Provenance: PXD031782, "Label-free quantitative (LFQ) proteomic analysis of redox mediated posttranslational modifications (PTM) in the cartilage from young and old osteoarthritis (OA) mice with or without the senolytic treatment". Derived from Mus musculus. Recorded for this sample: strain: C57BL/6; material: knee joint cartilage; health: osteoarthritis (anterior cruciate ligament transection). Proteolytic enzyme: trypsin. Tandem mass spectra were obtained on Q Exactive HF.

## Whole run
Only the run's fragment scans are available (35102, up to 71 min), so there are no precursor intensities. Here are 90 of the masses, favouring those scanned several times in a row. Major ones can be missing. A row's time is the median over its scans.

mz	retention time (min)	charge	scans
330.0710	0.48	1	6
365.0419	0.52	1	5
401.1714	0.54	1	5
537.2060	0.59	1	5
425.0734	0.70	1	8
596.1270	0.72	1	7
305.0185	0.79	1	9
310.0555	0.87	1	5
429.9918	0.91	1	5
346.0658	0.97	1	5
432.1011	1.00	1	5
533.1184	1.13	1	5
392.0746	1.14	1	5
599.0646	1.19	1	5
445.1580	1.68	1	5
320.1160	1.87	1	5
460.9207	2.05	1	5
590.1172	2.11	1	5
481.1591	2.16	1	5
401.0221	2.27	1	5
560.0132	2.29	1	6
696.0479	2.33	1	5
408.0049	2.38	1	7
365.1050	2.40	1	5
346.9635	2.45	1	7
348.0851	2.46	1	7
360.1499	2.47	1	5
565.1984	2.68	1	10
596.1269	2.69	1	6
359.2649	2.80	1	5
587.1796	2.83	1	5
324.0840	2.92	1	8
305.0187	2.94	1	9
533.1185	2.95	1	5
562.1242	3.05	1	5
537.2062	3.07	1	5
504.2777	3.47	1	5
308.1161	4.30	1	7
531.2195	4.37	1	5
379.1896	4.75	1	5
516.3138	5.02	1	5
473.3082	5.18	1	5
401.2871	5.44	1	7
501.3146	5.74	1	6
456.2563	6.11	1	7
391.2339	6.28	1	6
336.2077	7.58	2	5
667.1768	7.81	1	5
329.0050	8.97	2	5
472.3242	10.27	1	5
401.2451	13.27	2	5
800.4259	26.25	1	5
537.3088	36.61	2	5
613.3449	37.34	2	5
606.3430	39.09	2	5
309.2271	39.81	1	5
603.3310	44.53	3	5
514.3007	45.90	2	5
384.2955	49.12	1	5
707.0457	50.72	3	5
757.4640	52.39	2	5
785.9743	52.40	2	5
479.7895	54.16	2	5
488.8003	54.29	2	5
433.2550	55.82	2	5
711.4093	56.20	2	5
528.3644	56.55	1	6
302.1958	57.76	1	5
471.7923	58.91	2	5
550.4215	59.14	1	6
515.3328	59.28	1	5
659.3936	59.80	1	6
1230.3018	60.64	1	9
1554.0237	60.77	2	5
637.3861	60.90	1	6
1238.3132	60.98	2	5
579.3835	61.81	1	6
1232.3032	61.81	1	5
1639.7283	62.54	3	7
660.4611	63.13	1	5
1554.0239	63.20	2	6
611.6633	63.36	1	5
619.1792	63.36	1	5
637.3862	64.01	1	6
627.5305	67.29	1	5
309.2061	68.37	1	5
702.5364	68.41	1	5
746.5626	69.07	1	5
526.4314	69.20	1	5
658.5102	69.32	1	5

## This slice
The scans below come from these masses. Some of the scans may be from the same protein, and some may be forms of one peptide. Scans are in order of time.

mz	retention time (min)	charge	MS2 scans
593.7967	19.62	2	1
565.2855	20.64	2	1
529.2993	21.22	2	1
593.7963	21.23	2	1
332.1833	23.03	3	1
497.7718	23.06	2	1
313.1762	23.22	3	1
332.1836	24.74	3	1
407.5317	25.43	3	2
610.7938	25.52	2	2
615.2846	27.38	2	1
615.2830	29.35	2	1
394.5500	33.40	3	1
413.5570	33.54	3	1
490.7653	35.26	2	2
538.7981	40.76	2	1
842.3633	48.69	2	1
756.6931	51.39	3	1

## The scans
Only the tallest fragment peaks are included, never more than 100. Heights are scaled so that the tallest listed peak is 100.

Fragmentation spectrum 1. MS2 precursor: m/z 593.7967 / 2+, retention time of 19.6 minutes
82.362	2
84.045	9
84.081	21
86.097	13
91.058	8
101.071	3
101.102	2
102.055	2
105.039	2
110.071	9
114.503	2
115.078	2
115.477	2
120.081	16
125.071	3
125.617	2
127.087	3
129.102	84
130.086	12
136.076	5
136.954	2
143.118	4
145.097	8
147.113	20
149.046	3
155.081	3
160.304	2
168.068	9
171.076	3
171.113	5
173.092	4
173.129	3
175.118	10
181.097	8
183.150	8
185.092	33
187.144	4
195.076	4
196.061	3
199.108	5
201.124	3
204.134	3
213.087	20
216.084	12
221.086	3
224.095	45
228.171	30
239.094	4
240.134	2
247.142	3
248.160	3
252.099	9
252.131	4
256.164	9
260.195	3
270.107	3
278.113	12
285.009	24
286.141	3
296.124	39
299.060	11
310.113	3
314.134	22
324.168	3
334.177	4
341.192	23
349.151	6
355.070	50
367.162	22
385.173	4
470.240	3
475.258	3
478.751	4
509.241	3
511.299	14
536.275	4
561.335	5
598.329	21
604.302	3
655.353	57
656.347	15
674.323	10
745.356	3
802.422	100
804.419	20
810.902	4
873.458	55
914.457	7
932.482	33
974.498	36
Rank 1: DPTAFGSGIH(cam)K
Chance of being right: 0.75
From: Hyaluronan and proteoglycan link protein 1 (Hapln1, Q9QUP5), if the peptide is right
Ion assignments:
K-NH3 immonium	84.081
L/I immonium	86.097
H immonium	110.071
F immonium	120.081
y1-H2O+	129.102
y1-NH3+	130.086
int GI-CO	143.118
int TA-CO	145.097
y1+	147.113
int TA-H2O	155.081
int GI	171.113
int TA	173.092
int PT-H2O	181.097
a2+	185.092
b2-H2O+	195.076
int PT	199.108
b2+	213.087
a3+	286.141
b3-H2O+	296.124
b3+	314.134
y2-NH3+	324.168
y2+	341.192
int FGSG	349.151
b4-H2O+	367.162
b4+	385.173
y9-H2O++	478.751
y4+	511.299
y10++	536.275
y5+	598.329
y6+	655.353
y7+	802.422
y8+	873.458
y9+	974.498

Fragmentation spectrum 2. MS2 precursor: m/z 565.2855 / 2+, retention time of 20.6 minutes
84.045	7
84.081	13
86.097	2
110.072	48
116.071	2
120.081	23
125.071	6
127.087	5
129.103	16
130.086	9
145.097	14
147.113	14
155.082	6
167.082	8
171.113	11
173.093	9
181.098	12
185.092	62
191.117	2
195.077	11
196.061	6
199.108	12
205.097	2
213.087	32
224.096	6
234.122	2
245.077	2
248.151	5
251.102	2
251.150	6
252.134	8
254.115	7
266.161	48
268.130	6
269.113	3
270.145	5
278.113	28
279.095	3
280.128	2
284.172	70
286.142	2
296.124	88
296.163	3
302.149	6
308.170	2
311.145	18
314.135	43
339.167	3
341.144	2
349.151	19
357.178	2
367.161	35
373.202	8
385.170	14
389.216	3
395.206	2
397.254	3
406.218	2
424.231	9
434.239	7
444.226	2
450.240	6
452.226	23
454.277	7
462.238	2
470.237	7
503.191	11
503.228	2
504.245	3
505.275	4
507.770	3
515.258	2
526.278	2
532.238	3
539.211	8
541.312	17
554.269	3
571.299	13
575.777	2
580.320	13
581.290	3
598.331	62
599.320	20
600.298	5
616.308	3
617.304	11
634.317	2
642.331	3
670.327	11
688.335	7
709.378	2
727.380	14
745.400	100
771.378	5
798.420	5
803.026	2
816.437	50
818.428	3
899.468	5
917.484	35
Rank 1: DPTAFGSGIHK
Chance of being right: 0.99
From: Hyaluronan and proteoglycan link protein 1 (Hapln1, Q9QUP5)
Ion assignments:
K-NH3 immonium	84.081
L/I immonium	86.097
H immonium	110.072
F immonium	120.081
y1-H2O+	129.103
y1-NH3+	130.086
int TA-CO	145.097
y1+	147.113
int TA-H2O	155.082
int GI	171.113
int TA	173.093
int PT-H2O	181.098
a2+	185.092
b2-H2O+	195.077
int PT	199.108
int FG	205.097
b2+	213.087
int IH	251.150
int PTA-H2O	252.134
y2-H2O+	266.161
int PTA	270.145
y2+	284.172
a3+	286.142
b3-H2O+	296.124
int GIH	308.170
b3+	314.135
int FGSG	349.151
a4+	357.178
b4-H2O+	367.161
y7++	373.202
b4+	385.170
int SGIH	395.206
y3+	397.254
y9-H2O++	450.240
y4+	454.277
a5+	504.245
y10++	507.770
b5+	532.238
y5+	541.312
y6-H2O+	580.320
y6+	598.331
y7+	745.400
y8-H2O+	798.420
y8+	816.437
y9-H2O+	899.468
y9+	917.484

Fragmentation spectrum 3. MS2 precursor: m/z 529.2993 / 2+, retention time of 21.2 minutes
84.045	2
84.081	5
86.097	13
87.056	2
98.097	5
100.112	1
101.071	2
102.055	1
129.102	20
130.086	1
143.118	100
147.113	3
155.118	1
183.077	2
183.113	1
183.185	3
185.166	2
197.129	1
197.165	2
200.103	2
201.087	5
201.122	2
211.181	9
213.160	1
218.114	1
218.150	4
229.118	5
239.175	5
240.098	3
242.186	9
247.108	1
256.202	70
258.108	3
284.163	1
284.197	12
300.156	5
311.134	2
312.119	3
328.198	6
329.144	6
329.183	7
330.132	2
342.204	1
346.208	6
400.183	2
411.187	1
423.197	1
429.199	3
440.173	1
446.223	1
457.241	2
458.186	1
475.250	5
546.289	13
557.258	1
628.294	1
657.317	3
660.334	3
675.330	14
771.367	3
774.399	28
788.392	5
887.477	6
Rank 1: (cam)-LLVEAEQAK
Chance of being right: 0.90
From: Hyaluronan and proteoglycan link protein 1 (Hapln1, Q9QUP5)
Ion assignments:
E-H2O immonium	84.045
K-NH3 immonium	84.081
L/I immonium	86.097
Q immonium	101.071
E immonium	102.055
y1-H2O+	129.102
y1-NH3+	130.086
a1+	143.118
y1+	147.113
int EA-H2O	183.077
int LV-CO	185.166
int QA	200.103
int EA	201.087
y2-NH3+	201.122
int LV	213.160
y2+	218.150
int VE	229.118
int EQ-H2O	240.098
a2+	256.202
int EQ	258.108
b2+	284.197
int VEA	300.156
int AEQ-H2O	311.134
y3-H2O+	328.198
int AEQ	329.144
y3-NH3+	329.183
int LVE	342.204
y3+	346.208
int AEQA	400.183
int VEAE	429.199
y4-H2O+	457.241
int EAEQ	458.186
y4+	475.250
y5+	546.289
y6-H2O+	657.317
y6+	675.330
y7+	774.399
y8+	887.477

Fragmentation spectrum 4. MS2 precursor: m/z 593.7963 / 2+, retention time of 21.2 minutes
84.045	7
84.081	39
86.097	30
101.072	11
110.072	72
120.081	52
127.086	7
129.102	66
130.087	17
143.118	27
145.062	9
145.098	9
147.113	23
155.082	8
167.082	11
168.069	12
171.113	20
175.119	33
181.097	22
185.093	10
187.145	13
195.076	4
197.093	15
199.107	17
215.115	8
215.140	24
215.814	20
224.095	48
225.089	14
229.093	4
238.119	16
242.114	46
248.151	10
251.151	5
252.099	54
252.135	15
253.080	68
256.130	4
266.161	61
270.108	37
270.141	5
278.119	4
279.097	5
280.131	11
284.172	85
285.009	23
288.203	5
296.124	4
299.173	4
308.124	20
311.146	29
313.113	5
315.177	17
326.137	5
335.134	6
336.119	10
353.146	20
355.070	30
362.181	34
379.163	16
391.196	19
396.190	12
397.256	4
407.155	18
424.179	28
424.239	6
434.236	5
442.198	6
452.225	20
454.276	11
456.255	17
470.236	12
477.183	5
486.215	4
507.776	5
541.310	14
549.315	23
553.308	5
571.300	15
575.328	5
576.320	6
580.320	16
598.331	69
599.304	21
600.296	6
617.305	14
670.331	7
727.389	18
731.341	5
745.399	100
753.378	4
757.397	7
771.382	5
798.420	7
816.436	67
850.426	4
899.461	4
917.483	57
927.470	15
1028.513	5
Relative to scan 2, the neutral mass is about 57.02 Da heavier. Shared peaks include that scan's y3+, y4+, y5+, y6+, y7+, y8+, y9+ and y10++. Shifted by that mass: that scan's b2+ to 270.108, b4+ to 442.198.
Rank 1: (cam)-DPTAFGSGIHK
Chance of being right: 0.80
Competing matches: D(cam)PTAFGSGIHK [0.05]
From: Hyaluronan and proteoglycan link protein 1 (Hapln1, Q9QUP5)
Ion assignments, taking the likeliest candidate:
K-NH3 immonium	84.081
L/I immonium	86.097
H immonium	110.072
F immonium	120.081
y1-H2O+	129.102
y1-NH3+	130.087
int GI-CO	143.118
a1+	145.062
y1+	147.113
int GI	171.113
int PT-H2O	181.097
int PT	199.107
a2+	242.114
int IH	251.151
b2-H2O+	252.099
y2-H2O+	266.161
b2+	270.108
y2+	284.172
b3-H2O+	353.146
y3+	397.256
b4-H2O+	424.179
b4+	442.198
y4+	454.276
y10++	507.776
y5+	541.310
y6-H2O+	580.320
y6+	598.331
y7-H2O+	727.389
y7+	745.399
y8-H2O+	798.420
y8+	816.436
y9+	917.483

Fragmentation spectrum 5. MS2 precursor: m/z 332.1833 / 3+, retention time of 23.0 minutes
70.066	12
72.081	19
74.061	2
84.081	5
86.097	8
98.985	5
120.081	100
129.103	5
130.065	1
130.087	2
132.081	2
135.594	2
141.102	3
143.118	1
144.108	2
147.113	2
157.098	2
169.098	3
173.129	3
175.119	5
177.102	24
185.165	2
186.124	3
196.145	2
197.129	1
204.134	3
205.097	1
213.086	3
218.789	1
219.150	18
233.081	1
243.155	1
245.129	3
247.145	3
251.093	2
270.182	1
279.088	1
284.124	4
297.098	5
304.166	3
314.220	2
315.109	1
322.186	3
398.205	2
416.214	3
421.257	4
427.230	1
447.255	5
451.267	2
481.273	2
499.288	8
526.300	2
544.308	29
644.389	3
Rank 1: FVGFPDK(cam)K
Chance of being right: 0.40
Competing matches: FVGFPD(cam)KK [0.05]
From: Hyaluronan and proteoglycan link protein 1 (Hapln1, Q9QUP5), if the peptide is right
Ion assignments, taking the likeliest candidate:
P immonium	70.066
V immonium	72.081
y1++	74.061
K-NH3 immonium	84.081
F immonium	120.081
y1-H2O+	129.103
y1-NH3+	130.087
y1+	147.113
int VG	157.098
int GF-CO	177.102
int GF	205.097
int PD	213.086
a2+	219.150
int FP	245.129
b2+	247.145
b3+	304.166
y2-H2O+	314.220
int PDK(cam)	398.205
y3+	447.255
y4-H2O+	526.300
y4+	544.308

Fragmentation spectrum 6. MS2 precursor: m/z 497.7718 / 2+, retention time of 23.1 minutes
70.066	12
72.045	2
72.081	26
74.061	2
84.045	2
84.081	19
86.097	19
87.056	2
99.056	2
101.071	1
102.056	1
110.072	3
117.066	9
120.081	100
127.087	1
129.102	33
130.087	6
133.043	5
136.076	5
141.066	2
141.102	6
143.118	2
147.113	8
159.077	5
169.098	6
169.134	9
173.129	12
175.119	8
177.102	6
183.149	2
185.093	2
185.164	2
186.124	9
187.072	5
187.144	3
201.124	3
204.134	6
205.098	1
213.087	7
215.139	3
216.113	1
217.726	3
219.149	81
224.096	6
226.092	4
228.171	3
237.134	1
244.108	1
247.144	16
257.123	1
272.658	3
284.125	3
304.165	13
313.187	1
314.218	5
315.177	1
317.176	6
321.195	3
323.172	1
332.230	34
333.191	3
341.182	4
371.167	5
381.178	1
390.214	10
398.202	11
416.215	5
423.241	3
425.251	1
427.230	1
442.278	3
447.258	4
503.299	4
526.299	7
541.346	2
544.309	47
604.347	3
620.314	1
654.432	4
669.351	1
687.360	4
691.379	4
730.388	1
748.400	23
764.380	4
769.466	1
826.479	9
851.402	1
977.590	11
Rank 1: FVGFPDK(cam)K
Chance of being right: 0.75
From: Hyaluronan and proteoglycan link protein 1 (Hapln1, Q9QUP5), if the peptide is right
Ion assignments:
P immonium	70.066
V immonium	72.081
K-NH3 immonium	84.081
F immonium	120.081
y1-H2O+	129.102
y1-NH3+	130.087
y1+	147.113
int GF-CO	177.102
int PD-CO	185.093
int GF	205.098
int PD	213.087
a2+	219.149
b2+	247.144
y4++	272.658
b3+	304.165
y2-H2O+	314.218
y2+	332.230
int PDK(cam)	398.202
y3+	447.258
y4-H2O+	526.299
y4+	544.309
y5+	691.379
y6-H2O+	730.388
y6+	748.400

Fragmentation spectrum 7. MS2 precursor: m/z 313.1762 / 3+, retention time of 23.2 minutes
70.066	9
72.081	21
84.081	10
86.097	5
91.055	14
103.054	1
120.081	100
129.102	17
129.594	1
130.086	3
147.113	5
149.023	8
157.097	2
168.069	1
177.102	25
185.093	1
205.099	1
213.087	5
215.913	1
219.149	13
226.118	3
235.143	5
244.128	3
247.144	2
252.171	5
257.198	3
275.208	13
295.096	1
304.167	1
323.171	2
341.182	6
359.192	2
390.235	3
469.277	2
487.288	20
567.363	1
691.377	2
Rank 1: FVGFPDKK
Chance of being right: 0.99
From: Hyaluronan and proteoglycan link protein 1 (Hapln1, Q9QUP5)
Ion assignments:
P immonium	70.066
V immonium	72.081
K-NH3 immonium	84.081
F immonium	120.081
y1-H2O+	129.102
y2-NH3++	129.594
y1-NH3+	130.086
y1+	147.113
int VG	157.097
int GF-CO	177.102
int PD-CO	185.093
int GF	205.099
int PD	213.087
a2+	219.149
y4-H2O++	235.143
int DK	244.128
b2+	247.144
y2-H2O+	257.198
y2+	275.208
b3+	304.167
int PDK	341.182
y3+	390.235
y4-H2O+	469.277
y4+	487.288
y6+	691.377

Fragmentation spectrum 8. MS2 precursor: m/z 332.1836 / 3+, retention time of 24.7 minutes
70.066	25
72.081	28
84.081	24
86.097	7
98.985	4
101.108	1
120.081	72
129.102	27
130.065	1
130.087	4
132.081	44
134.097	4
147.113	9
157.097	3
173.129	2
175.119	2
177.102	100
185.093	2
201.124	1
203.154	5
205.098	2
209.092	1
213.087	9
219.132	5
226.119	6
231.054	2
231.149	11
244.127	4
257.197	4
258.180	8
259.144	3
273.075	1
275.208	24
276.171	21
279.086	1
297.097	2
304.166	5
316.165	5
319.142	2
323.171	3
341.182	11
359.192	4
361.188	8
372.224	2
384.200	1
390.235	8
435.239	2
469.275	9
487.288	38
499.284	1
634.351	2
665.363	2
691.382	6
Relative to scan 7, this peptide measures about 57.02 Da heavier. The peaks in common include that scan's y1+, y2+, y3+, y4+ and y6+. Shifted by that mass: scan 7's b2+ to 304.166, b3+ to 361.188.
Rank 1: (cam)-FVGFPDKK
Chance of being right: 0.90
From: Hyaluronan and proteoglycan link protein 1 (Hapln1, Q9QUP5)
Ion assignments:
P immonium	70.066
V immonium	72.081
K-NH3 immonium	84.081
K immonium	101.108
F immonium	120.081
y1-H2O+	129.102
y1-NH3+	130.087
y1+	147.113
int VG	157.097
a1+	177.102
int PD-CO	185.093
b1+	205.098
int PD	213.087
int DK	244.127
y2-H2O+	257.197
y2-NH3+	258.180
y2+	275.208
a2+	276.171
b2+	304.166
int PDK	341.182
b3+	361.188
y3-H2O+	372.224
y3+	390.235
y4-H2O+	469.275
y4+	487.288
y5+	634.351
y6+	691.382

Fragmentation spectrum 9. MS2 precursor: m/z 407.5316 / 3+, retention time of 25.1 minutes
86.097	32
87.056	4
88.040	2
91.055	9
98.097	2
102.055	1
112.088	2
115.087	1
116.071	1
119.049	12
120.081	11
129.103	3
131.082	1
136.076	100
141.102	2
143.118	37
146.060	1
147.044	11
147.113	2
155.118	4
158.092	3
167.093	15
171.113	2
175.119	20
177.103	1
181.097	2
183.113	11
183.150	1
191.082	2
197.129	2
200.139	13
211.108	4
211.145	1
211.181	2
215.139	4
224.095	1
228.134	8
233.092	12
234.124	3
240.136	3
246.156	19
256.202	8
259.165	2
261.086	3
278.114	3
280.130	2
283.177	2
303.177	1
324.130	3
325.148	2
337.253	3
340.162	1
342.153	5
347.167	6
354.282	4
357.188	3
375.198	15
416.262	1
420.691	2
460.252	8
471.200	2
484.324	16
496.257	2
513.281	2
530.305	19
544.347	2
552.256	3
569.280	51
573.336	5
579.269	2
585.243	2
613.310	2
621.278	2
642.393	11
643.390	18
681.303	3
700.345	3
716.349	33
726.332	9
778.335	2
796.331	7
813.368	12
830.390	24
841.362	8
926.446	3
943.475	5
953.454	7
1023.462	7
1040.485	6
Rank 1: YNLNFH(cam)EAR
Chance of being right: 0.75
From: Hyaluronan and proteoglycan link protein 1 (Hapln1, Q9QUP5), if the peptide is right
Ion assignments:
L/I immonium	86.097
N immonium	87.056
E immonium	102.055
R-NH3 immonium	112.088
F immonium	120.081
Y immonium	136.076
y1-NH3+	158.092
y1+	175.119
int NL-CO	200.139
int NL	228.134
y2+	246.156
b2-NH3+	261.086
b2+	278.114
int H(cam)E	324.130
y3-H2O+	357.188
y3+	375.198
int FH(cam)E	471.200
y4-NH3+	552.256
y4+	569.280
int NFH(cam)E	585.243
y5+	716.349
y6-NH3+	813.368
y6+	830.390
y7-NH3+	926.446
y7+	943.475
y8-NH3+	1040.485

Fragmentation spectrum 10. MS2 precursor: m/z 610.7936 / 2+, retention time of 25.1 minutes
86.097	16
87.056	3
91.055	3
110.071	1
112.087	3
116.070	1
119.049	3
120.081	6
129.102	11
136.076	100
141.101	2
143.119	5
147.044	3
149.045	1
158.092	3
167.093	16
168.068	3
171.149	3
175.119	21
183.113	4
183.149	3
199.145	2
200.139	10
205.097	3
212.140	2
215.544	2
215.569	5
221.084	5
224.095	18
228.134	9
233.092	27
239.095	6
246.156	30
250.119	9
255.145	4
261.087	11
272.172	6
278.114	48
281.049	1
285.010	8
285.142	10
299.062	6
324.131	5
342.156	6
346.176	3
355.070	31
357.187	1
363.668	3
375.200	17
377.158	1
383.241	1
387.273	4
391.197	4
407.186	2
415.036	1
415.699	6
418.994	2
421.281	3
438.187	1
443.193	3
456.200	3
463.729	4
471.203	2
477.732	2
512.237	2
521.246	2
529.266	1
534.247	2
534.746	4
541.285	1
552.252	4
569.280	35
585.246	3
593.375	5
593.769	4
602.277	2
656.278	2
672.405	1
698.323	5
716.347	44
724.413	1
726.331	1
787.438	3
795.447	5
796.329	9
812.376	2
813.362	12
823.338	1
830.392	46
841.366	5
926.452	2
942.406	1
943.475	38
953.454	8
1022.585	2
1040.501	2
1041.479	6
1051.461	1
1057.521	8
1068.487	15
Rank 1: YNLNFH(cam)EAR
Chance of being right: 0.75
From: Hyaluronan and proteoglycan link protein 1 (Hapln1, Q9QUP5), if the peptide is right
Ion assignments:
L/I immonium	86.097
N immonium	87.056
H immonium	110.071
R-NH3 immonium	112.087
F immonium	120.081
Y immonium	136.076
y1-NH3+	158.092
y1+	175.119
int NL-CO	200.139
int NL	228.134
y2+	246.156
a2+	250.119
b2-NH3+	261.087
b2+	278.114
y4++	285.142
int H(cam)E	324.131
int FH(cam)	342.156
y3-H2O+	357.187
y3+	375.200
b3+	391.197
y6-NH3++	407.186
y6++	415.699
int NFH(cam)	456.200
y7-NH3++	463.729
y8++	529.266
y4-NH3+	552.252
y4+	569.280
int NFH(cam)E	585.246
prec-NH3++	602.277
y5+	716.347
y6-H2O+	812.376
y6-NH3+	813.362
y6+	830.392
y7-NH3+	926.452
y7+	943.475
y8-NH3+	1040.501
y8+	1057.521

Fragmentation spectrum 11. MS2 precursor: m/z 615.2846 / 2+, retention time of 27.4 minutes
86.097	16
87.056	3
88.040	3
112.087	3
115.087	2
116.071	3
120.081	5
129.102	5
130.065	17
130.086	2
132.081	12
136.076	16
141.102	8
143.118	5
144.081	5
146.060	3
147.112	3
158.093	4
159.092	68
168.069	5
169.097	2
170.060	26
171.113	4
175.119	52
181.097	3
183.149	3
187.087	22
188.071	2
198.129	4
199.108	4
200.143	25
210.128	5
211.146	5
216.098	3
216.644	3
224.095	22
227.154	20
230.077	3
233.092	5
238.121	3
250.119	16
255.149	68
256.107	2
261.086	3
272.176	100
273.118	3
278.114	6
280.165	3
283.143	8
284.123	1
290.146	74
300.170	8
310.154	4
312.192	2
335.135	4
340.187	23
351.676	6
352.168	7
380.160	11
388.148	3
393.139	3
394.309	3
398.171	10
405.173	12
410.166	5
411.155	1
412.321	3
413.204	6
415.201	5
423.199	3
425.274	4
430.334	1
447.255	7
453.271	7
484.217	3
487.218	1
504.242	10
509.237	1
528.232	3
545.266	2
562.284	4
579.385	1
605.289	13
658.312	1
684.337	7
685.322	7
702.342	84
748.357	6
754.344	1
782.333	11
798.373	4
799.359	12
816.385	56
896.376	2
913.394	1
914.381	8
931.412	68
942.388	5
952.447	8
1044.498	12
Rank 1: NYGFWDKD(cam)K
Chance of being right: 0.25
Competing matches: NYGFWDK(cam)DK [0.15]
From: Hyaluronan and proteoglycan link protein 1 (Hapln1, Q9QUP5), if the peptide is right
Ion assignments, taking the likeliest candidate:
a1+	87.056
D immonium	88.040
F immonium	120.081
y1-H2O+	129.102
y1-NH3+	130.086
Y immonium	136.076
y1+	147.112
W immonium	159.092
a2+	250.119
b2-NH3+	261.086
b2+	278.114
b3+	335.135
y3+	447.255
y4+	562.284
y5+	748.357
y7+	952.447

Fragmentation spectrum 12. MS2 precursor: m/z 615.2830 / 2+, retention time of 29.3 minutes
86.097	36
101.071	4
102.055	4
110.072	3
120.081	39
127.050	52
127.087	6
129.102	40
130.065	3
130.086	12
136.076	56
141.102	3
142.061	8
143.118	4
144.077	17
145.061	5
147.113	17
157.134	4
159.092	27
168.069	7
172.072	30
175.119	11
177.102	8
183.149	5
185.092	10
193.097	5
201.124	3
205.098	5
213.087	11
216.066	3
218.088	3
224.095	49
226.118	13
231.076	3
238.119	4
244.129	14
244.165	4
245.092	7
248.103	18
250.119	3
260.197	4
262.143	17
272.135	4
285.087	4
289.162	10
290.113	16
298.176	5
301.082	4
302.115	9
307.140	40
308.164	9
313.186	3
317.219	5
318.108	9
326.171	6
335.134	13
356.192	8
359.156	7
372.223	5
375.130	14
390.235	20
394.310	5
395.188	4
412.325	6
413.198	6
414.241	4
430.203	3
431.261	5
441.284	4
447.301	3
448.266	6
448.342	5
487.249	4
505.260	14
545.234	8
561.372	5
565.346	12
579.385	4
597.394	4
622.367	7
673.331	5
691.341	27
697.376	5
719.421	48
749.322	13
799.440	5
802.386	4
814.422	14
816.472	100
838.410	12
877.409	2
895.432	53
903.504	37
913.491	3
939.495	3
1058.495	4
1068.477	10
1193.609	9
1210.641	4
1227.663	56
Rank 1: (cam)-NYGFWDKDK
Chance of being right: 0.80
From: Hyaluronan and proteoglycan link protein 1 (Hapln1, Q9QUP5), if the peptide is right
Ion assignments:
F immonium	120.081
y1-H2O+	129.102
y1-NH3+	130.086
Y immonium	136.076
a1+	144.077
y1+	147.113
W immonium	159.092
b1+	172.072
y2-H2O+	244.129
y2+	262.143
a2+	307.140
b2-NH3+	318.108
b2+	335.134
int DKD	359.156
y3-H2O+	372.223
b3-NH3+	375.130
y3+	390.235
y4-H2O+	487.249
y4+	505.260
int WDKD	545.234
y5-H2O+	673.331
y5+	691.341
y6+	838.410
y7+	895.432
y8+	1058.495

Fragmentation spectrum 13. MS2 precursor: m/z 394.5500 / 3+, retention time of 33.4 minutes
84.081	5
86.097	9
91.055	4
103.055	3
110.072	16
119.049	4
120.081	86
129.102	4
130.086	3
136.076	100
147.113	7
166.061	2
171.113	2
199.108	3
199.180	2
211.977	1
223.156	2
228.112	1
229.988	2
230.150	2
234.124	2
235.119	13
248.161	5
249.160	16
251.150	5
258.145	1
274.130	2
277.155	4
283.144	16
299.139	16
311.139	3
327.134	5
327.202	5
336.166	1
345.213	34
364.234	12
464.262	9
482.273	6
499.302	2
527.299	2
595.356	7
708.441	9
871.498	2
Rank 1: FYYLIHPTK
Chance of being right: 0.99
From: Hyaluronan and proteoglycan link protein 1 (Hapln1, Q9QUP5)
Ion assignments:
K-NH3 immonium	84.081
L/I immonium	86.097
H immonium	110.072
F immonium	120.081
y1-H2O+	129.102
y1-NH3+	130.086
Y immonium	136.076
y1+	147.113
int PT-CO	171.113
int PT	199.108
int IH-CO	223.156
y2-H2O+	230.150
int HP	235.119
y2+	248.161
int YL-CO	249.160
int IH	251.150
int YL	277.155
a2+	283.144
int YY-CO	299.139
b2+	311.139
int YY	327.134
y3-H2O+	327.202
int HPT	336.166
y3+	345.213
int LIH	364.234
y4-H2O+	464.262
y4+	482.273
int YLIH	527.299
y5+	595.356
y6+	708.441
y7+	871.498

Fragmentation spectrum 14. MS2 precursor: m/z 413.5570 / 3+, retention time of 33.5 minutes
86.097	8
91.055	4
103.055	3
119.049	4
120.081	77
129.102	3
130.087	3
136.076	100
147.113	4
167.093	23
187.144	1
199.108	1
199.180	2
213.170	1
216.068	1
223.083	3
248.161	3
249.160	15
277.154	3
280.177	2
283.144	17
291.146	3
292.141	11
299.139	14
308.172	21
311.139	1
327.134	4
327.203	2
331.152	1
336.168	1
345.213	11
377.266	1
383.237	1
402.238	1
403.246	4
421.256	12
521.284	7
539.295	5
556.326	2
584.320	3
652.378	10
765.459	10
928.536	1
Compared with scan 13, the neutral mass is about 57.02 Da heavier. The peaks in common include scan 13's b2+, y1+, y2+ and y3+. Shifted by that mass: scan 13's y4+ to 539.295, y5+ to 652.378, y6+ to 765.459, y7+ to 928.536.
Rank 1: FYYLIH(cam)PTK
Chance of being right: 0.75
From: Hyaluronan and proteoglycan link protein 1 (Hapln1, Q9QUP5), if the peptide is right
Ion assignments:
L/I immonium	86.097
F immonium	120.081
y1-H2O+	129.102
y1-NH3+	130.087
Y immonium	136.076
y1+	147.113
int PT	199.108
y2+	248.161
int YL-CO	249.160
int YL	277.154
int IH(cam)-CO	280.177
a2+	283.144
int H(cam)P	292.141
int YY-CO	299.139
int IH(cam)	308.172
b2+	311.139
int YY	327.134
y3-H2O+	327.203
y3+	345.213
y6++	383.237
int LIH(cam)	421.256
y4-H2O+	521.284
y4+	539.295
int YLIH(cam)	584.320
y5+	652.378
y6+	765.459
y7+	928.536

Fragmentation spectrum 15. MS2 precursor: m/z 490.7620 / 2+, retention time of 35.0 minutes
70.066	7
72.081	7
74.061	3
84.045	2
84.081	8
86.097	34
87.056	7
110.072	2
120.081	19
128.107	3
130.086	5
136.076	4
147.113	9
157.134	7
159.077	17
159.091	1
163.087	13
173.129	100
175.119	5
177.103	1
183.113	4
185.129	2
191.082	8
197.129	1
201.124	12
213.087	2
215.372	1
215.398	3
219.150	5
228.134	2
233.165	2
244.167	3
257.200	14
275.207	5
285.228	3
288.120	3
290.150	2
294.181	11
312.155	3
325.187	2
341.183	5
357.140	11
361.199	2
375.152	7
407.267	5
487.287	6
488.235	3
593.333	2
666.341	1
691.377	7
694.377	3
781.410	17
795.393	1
Compared with scan 8, the neutral mass is about 14.02 Da lighter. Shared peaks include scan 8's y1+, y2+, y4+ and y6+. Shifted by that mass: scan 8's b1+ to 191.082, b2+ to 290.150.
Rank 1: (carb)-FVGFPDKK
Chance of being right: 0.60
From: Hyaluronan and proteoglycan link protein 1 (Hapln1, Q9QUP5), if the peptide is right
Ion assignments:
P immonium	70.066
V immonium	72.081
K-NH3 immonium	84.081
F immonium	120.081
y1-NH3+	130.086
y1+	147.113
a1+	163.087
b1+	191.082
y2+	275.207
b2+	290.150
int PDK	341.183
y4+	487.287
y6+	691.377

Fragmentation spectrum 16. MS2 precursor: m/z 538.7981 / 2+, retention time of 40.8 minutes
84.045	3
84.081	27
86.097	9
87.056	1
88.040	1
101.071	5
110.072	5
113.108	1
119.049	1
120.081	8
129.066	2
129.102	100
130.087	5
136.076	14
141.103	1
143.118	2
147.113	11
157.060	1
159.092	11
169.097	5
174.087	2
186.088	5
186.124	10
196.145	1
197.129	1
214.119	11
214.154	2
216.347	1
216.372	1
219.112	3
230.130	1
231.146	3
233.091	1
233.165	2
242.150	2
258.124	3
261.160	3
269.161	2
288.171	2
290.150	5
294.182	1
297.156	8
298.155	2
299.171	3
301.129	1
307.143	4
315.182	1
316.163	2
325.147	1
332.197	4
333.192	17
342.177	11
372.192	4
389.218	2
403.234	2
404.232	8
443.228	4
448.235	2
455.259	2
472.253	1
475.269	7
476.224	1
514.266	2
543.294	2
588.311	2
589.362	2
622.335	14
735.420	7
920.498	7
Rank 1: (cam)-VGQIFAAWK
Chance of being right: 0.90
From: Hyaluronan and proteoglycan link protein 1 (Hapln1, Q9QUP5) (or a close relative)
Ion assignments:
Q-NH3 immonium	84.045
K-NH3 immonium	84.081
L/I immonium	86.097
Q immonium	101.071
F immonium	120.081
a1+	129.102
y1-NH3+	130.087
y1+	147.113
W immonium	159.092
int GQ	186.088
a2+	186.124
b2+	214.119
int QI-CO	214.154
int FA	219.112
int AW-CO	230.130
int IF-CO	233.165
int QI	242.150
int AW	258.124
int IF	261.160
int FAA	290.150
int GQI	299.171
y2-H2O+	315.182
y2-NH3+	316.163
b3-NH3+	325.147
int IFA	332.197
y2+	333.192
b3+	342.177
int QIF	389.218
int IFAA	403.234
y3+	404.232
b4+	455.259
y4+	475.269
y5+	622.335
y6+	735.420
y8+	920.498

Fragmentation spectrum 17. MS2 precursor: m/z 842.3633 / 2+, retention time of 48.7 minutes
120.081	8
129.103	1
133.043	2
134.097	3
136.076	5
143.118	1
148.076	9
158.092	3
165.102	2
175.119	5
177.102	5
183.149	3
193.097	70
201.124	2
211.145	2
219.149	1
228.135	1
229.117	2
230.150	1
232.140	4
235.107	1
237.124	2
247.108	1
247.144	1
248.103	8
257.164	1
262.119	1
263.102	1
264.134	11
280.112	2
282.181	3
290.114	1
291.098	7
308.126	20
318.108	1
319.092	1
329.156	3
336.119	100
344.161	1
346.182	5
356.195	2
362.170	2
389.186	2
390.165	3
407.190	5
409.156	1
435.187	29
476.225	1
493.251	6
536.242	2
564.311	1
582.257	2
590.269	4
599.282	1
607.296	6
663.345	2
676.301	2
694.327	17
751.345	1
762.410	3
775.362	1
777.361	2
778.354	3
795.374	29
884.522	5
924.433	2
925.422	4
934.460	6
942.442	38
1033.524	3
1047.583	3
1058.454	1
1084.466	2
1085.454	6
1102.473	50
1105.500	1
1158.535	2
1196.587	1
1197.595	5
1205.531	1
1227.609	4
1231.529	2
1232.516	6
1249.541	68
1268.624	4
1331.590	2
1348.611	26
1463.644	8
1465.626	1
Rank 1: (cam)-YDVFC(cam)FTSNFNGR
Chance of being right: 0.90
From: Hyaluronan and proteoglycan link protein 1 (Hapln1, Q9QUP5)
Ion assignments:
F immonium	120.081
C(cam) immonium	133.043
Y immonium	136.076
y1-NH3+	158.092
y1+	175.119
a1+	193.097
int VF-CO	219.149
y2+	232.140
int VF	247.144
int NF	262.119
a2+	308.126
b2-H2O+	318.108
y3-NH3+	329.156
b2+	336.119
y3+	346.182
int DVF	362.170
y7-H2O++	389.186
a3+	407.190
int C(cam)FT	409.156
b3+	435.187
y4-NH3+	476.225
y4+	493.251
b4+	582.257
y5-NH3+	590.269
y5+	607.296
y6+	694.327
y7-H2O+	777.361
y7-NH3+	778.354
y7+	795.374
y8-H2O+	924.433
y8-NH3+	925.422
y8+	942.442
y9-H2O+	1084.466
y9-NH3+	1085.454
y9+	1102.473
y10-H2O+	1231.529
y10-NH3+	1232.516
y10+	1249.541
y11-NH3+	1331.590
y11+	1348.611
y12+	1463.644

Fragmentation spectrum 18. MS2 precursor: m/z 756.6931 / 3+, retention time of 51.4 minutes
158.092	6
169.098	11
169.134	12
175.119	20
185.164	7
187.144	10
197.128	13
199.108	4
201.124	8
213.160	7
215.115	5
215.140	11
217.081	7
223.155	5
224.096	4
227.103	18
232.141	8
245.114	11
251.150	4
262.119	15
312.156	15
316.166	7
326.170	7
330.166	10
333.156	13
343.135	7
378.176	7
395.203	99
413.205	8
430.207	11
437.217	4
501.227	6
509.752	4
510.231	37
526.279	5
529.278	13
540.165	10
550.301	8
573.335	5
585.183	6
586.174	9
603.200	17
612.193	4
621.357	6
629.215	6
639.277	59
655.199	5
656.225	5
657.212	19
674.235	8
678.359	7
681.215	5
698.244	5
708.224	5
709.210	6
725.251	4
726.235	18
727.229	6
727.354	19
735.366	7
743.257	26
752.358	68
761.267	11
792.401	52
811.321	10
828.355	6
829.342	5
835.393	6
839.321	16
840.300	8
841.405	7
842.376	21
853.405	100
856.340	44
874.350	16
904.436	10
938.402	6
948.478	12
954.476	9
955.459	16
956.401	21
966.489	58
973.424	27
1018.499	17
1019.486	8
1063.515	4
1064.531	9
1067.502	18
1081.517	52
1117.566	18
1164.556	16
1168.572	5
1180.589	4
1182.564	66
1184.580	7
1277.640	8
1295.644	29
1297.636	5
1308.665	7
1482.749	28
Rank 1: GGSD(cam)NDASLVITDLTLEDYGR
Chance of being right: 0.15
Competing matches: GGSDND(cam)ASLVITDLTLEDYGR [0.15]; (cam)-GGSDNDASLVITDLTLEDYGR [0.05]
From: Hyaluronan and proteoglycan link protein 1 (Hapln1, Q9QUP5), if the peptide is right
Ion assignments, taking the likeliest candidate:
y1-NH3+	158.092
y1+	175.119
int LV-CO	185.164
int IT-CO	187.144
int IT-H2O	197.128
int SL	201.124
int LV	213.160
y2-NH3+	215.115
int IT	215.140
int TD	217.081
y2+	232.141
int ITD-H2O	312.156
int ITD	330.166
y3-NH3+	378.176
y3+	395.203
y4+	510.231
b6-NH3+	586.174
b6+	603.200
y5+	639.277
b7-H2O+	656.225
b7-NH3+	657.212
b7+	674.235
b8-H2O+	743.257
y6+	752.358
b8+	761.267
y7-H2O+	835.393
y7+	853.405
b9-H2O+	856.340
b9+	874.350
y8-H2O+	948.478
b10-NH3+	956.401
y8+	966.489
b10+	973.424
y9-H2O+	1063.515
y9+	1081.517
y10-H2O+	1164.556
y10+	1182.564
y11-H2O+	1277.640
y11+	1295.644

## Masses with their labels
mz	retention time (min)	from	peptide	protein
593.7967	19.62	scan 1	DPTAFGSGIH(cam)K (uncertain)	Hapln1, if the peptide is right
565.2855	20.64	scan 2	DPTAFGSGIHK	Hapln1
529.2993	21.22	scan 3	(cam)-LLVEAEQAK	Hapln1
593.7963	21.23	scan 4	(cam)-DPTAFGSGIHK (site uncertain)	Hapln1
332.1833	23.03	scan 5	FVGFPDK(cam)K (only a guess)	Hapln1, if the peptide is right
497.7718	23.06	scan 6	FVGFPDK(cam)K (uncertain)	Hapln1, if the peptide is right
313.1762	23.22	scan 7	FVGFPDKK	Hapln1
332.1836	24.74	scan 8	(cam)-FVGFPDKK	Hapln1
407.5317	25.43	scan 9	YNLNFH(cam)EAR (uncertain)	Hapln1, if the peptide is right
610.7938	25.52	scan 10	YNLNFH(cam)EAR (uncertain)	Hapln1, if the peptide is right
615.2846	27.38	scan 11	NYGFWDKD(cam)K (only a guess)	Hapln1, if the peptide is right
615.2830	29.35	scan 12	(cam)-NYGFWDKDK (uncertain)	Hapln1, if the peptide is right
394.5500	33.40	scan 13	FYYLIHPTK	Hapln1
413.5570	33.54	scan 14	FYYLIH(cam)PTK (uncertain)	Hapln1, if the peptide is right
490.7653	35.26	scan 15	(carb)-FVGFPDKK (uncertain)	Hapln1, if the peptide is right
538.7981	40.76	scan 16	(cam)-VGQIFAAWK	Hapln1 (or a close relative)
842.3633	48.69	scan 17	(cam)-YDVFC(cam)FTSNFNGR	Hapln1
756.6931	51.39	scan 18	GGSD(cam)NDASLVITDLTLEDYGR (only a guess)	Hapln1, if the peptide is right

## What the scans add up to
- Scans 2, 3, 4, 7, 8, 13, 16 and 17: 6 peptides of Hyaluronan and proteoglycan link protein 1 (Hapln1, Q9QUP5). These scans cover residues 42-50, 68-78, 250-271, 291-299 and 336-343 of its 356 residues. 1 of the peptides could also come from a close relative. Scans 1, 5, 6, 9, 10, 11, 12, 14, 15 and 18 may belong here too.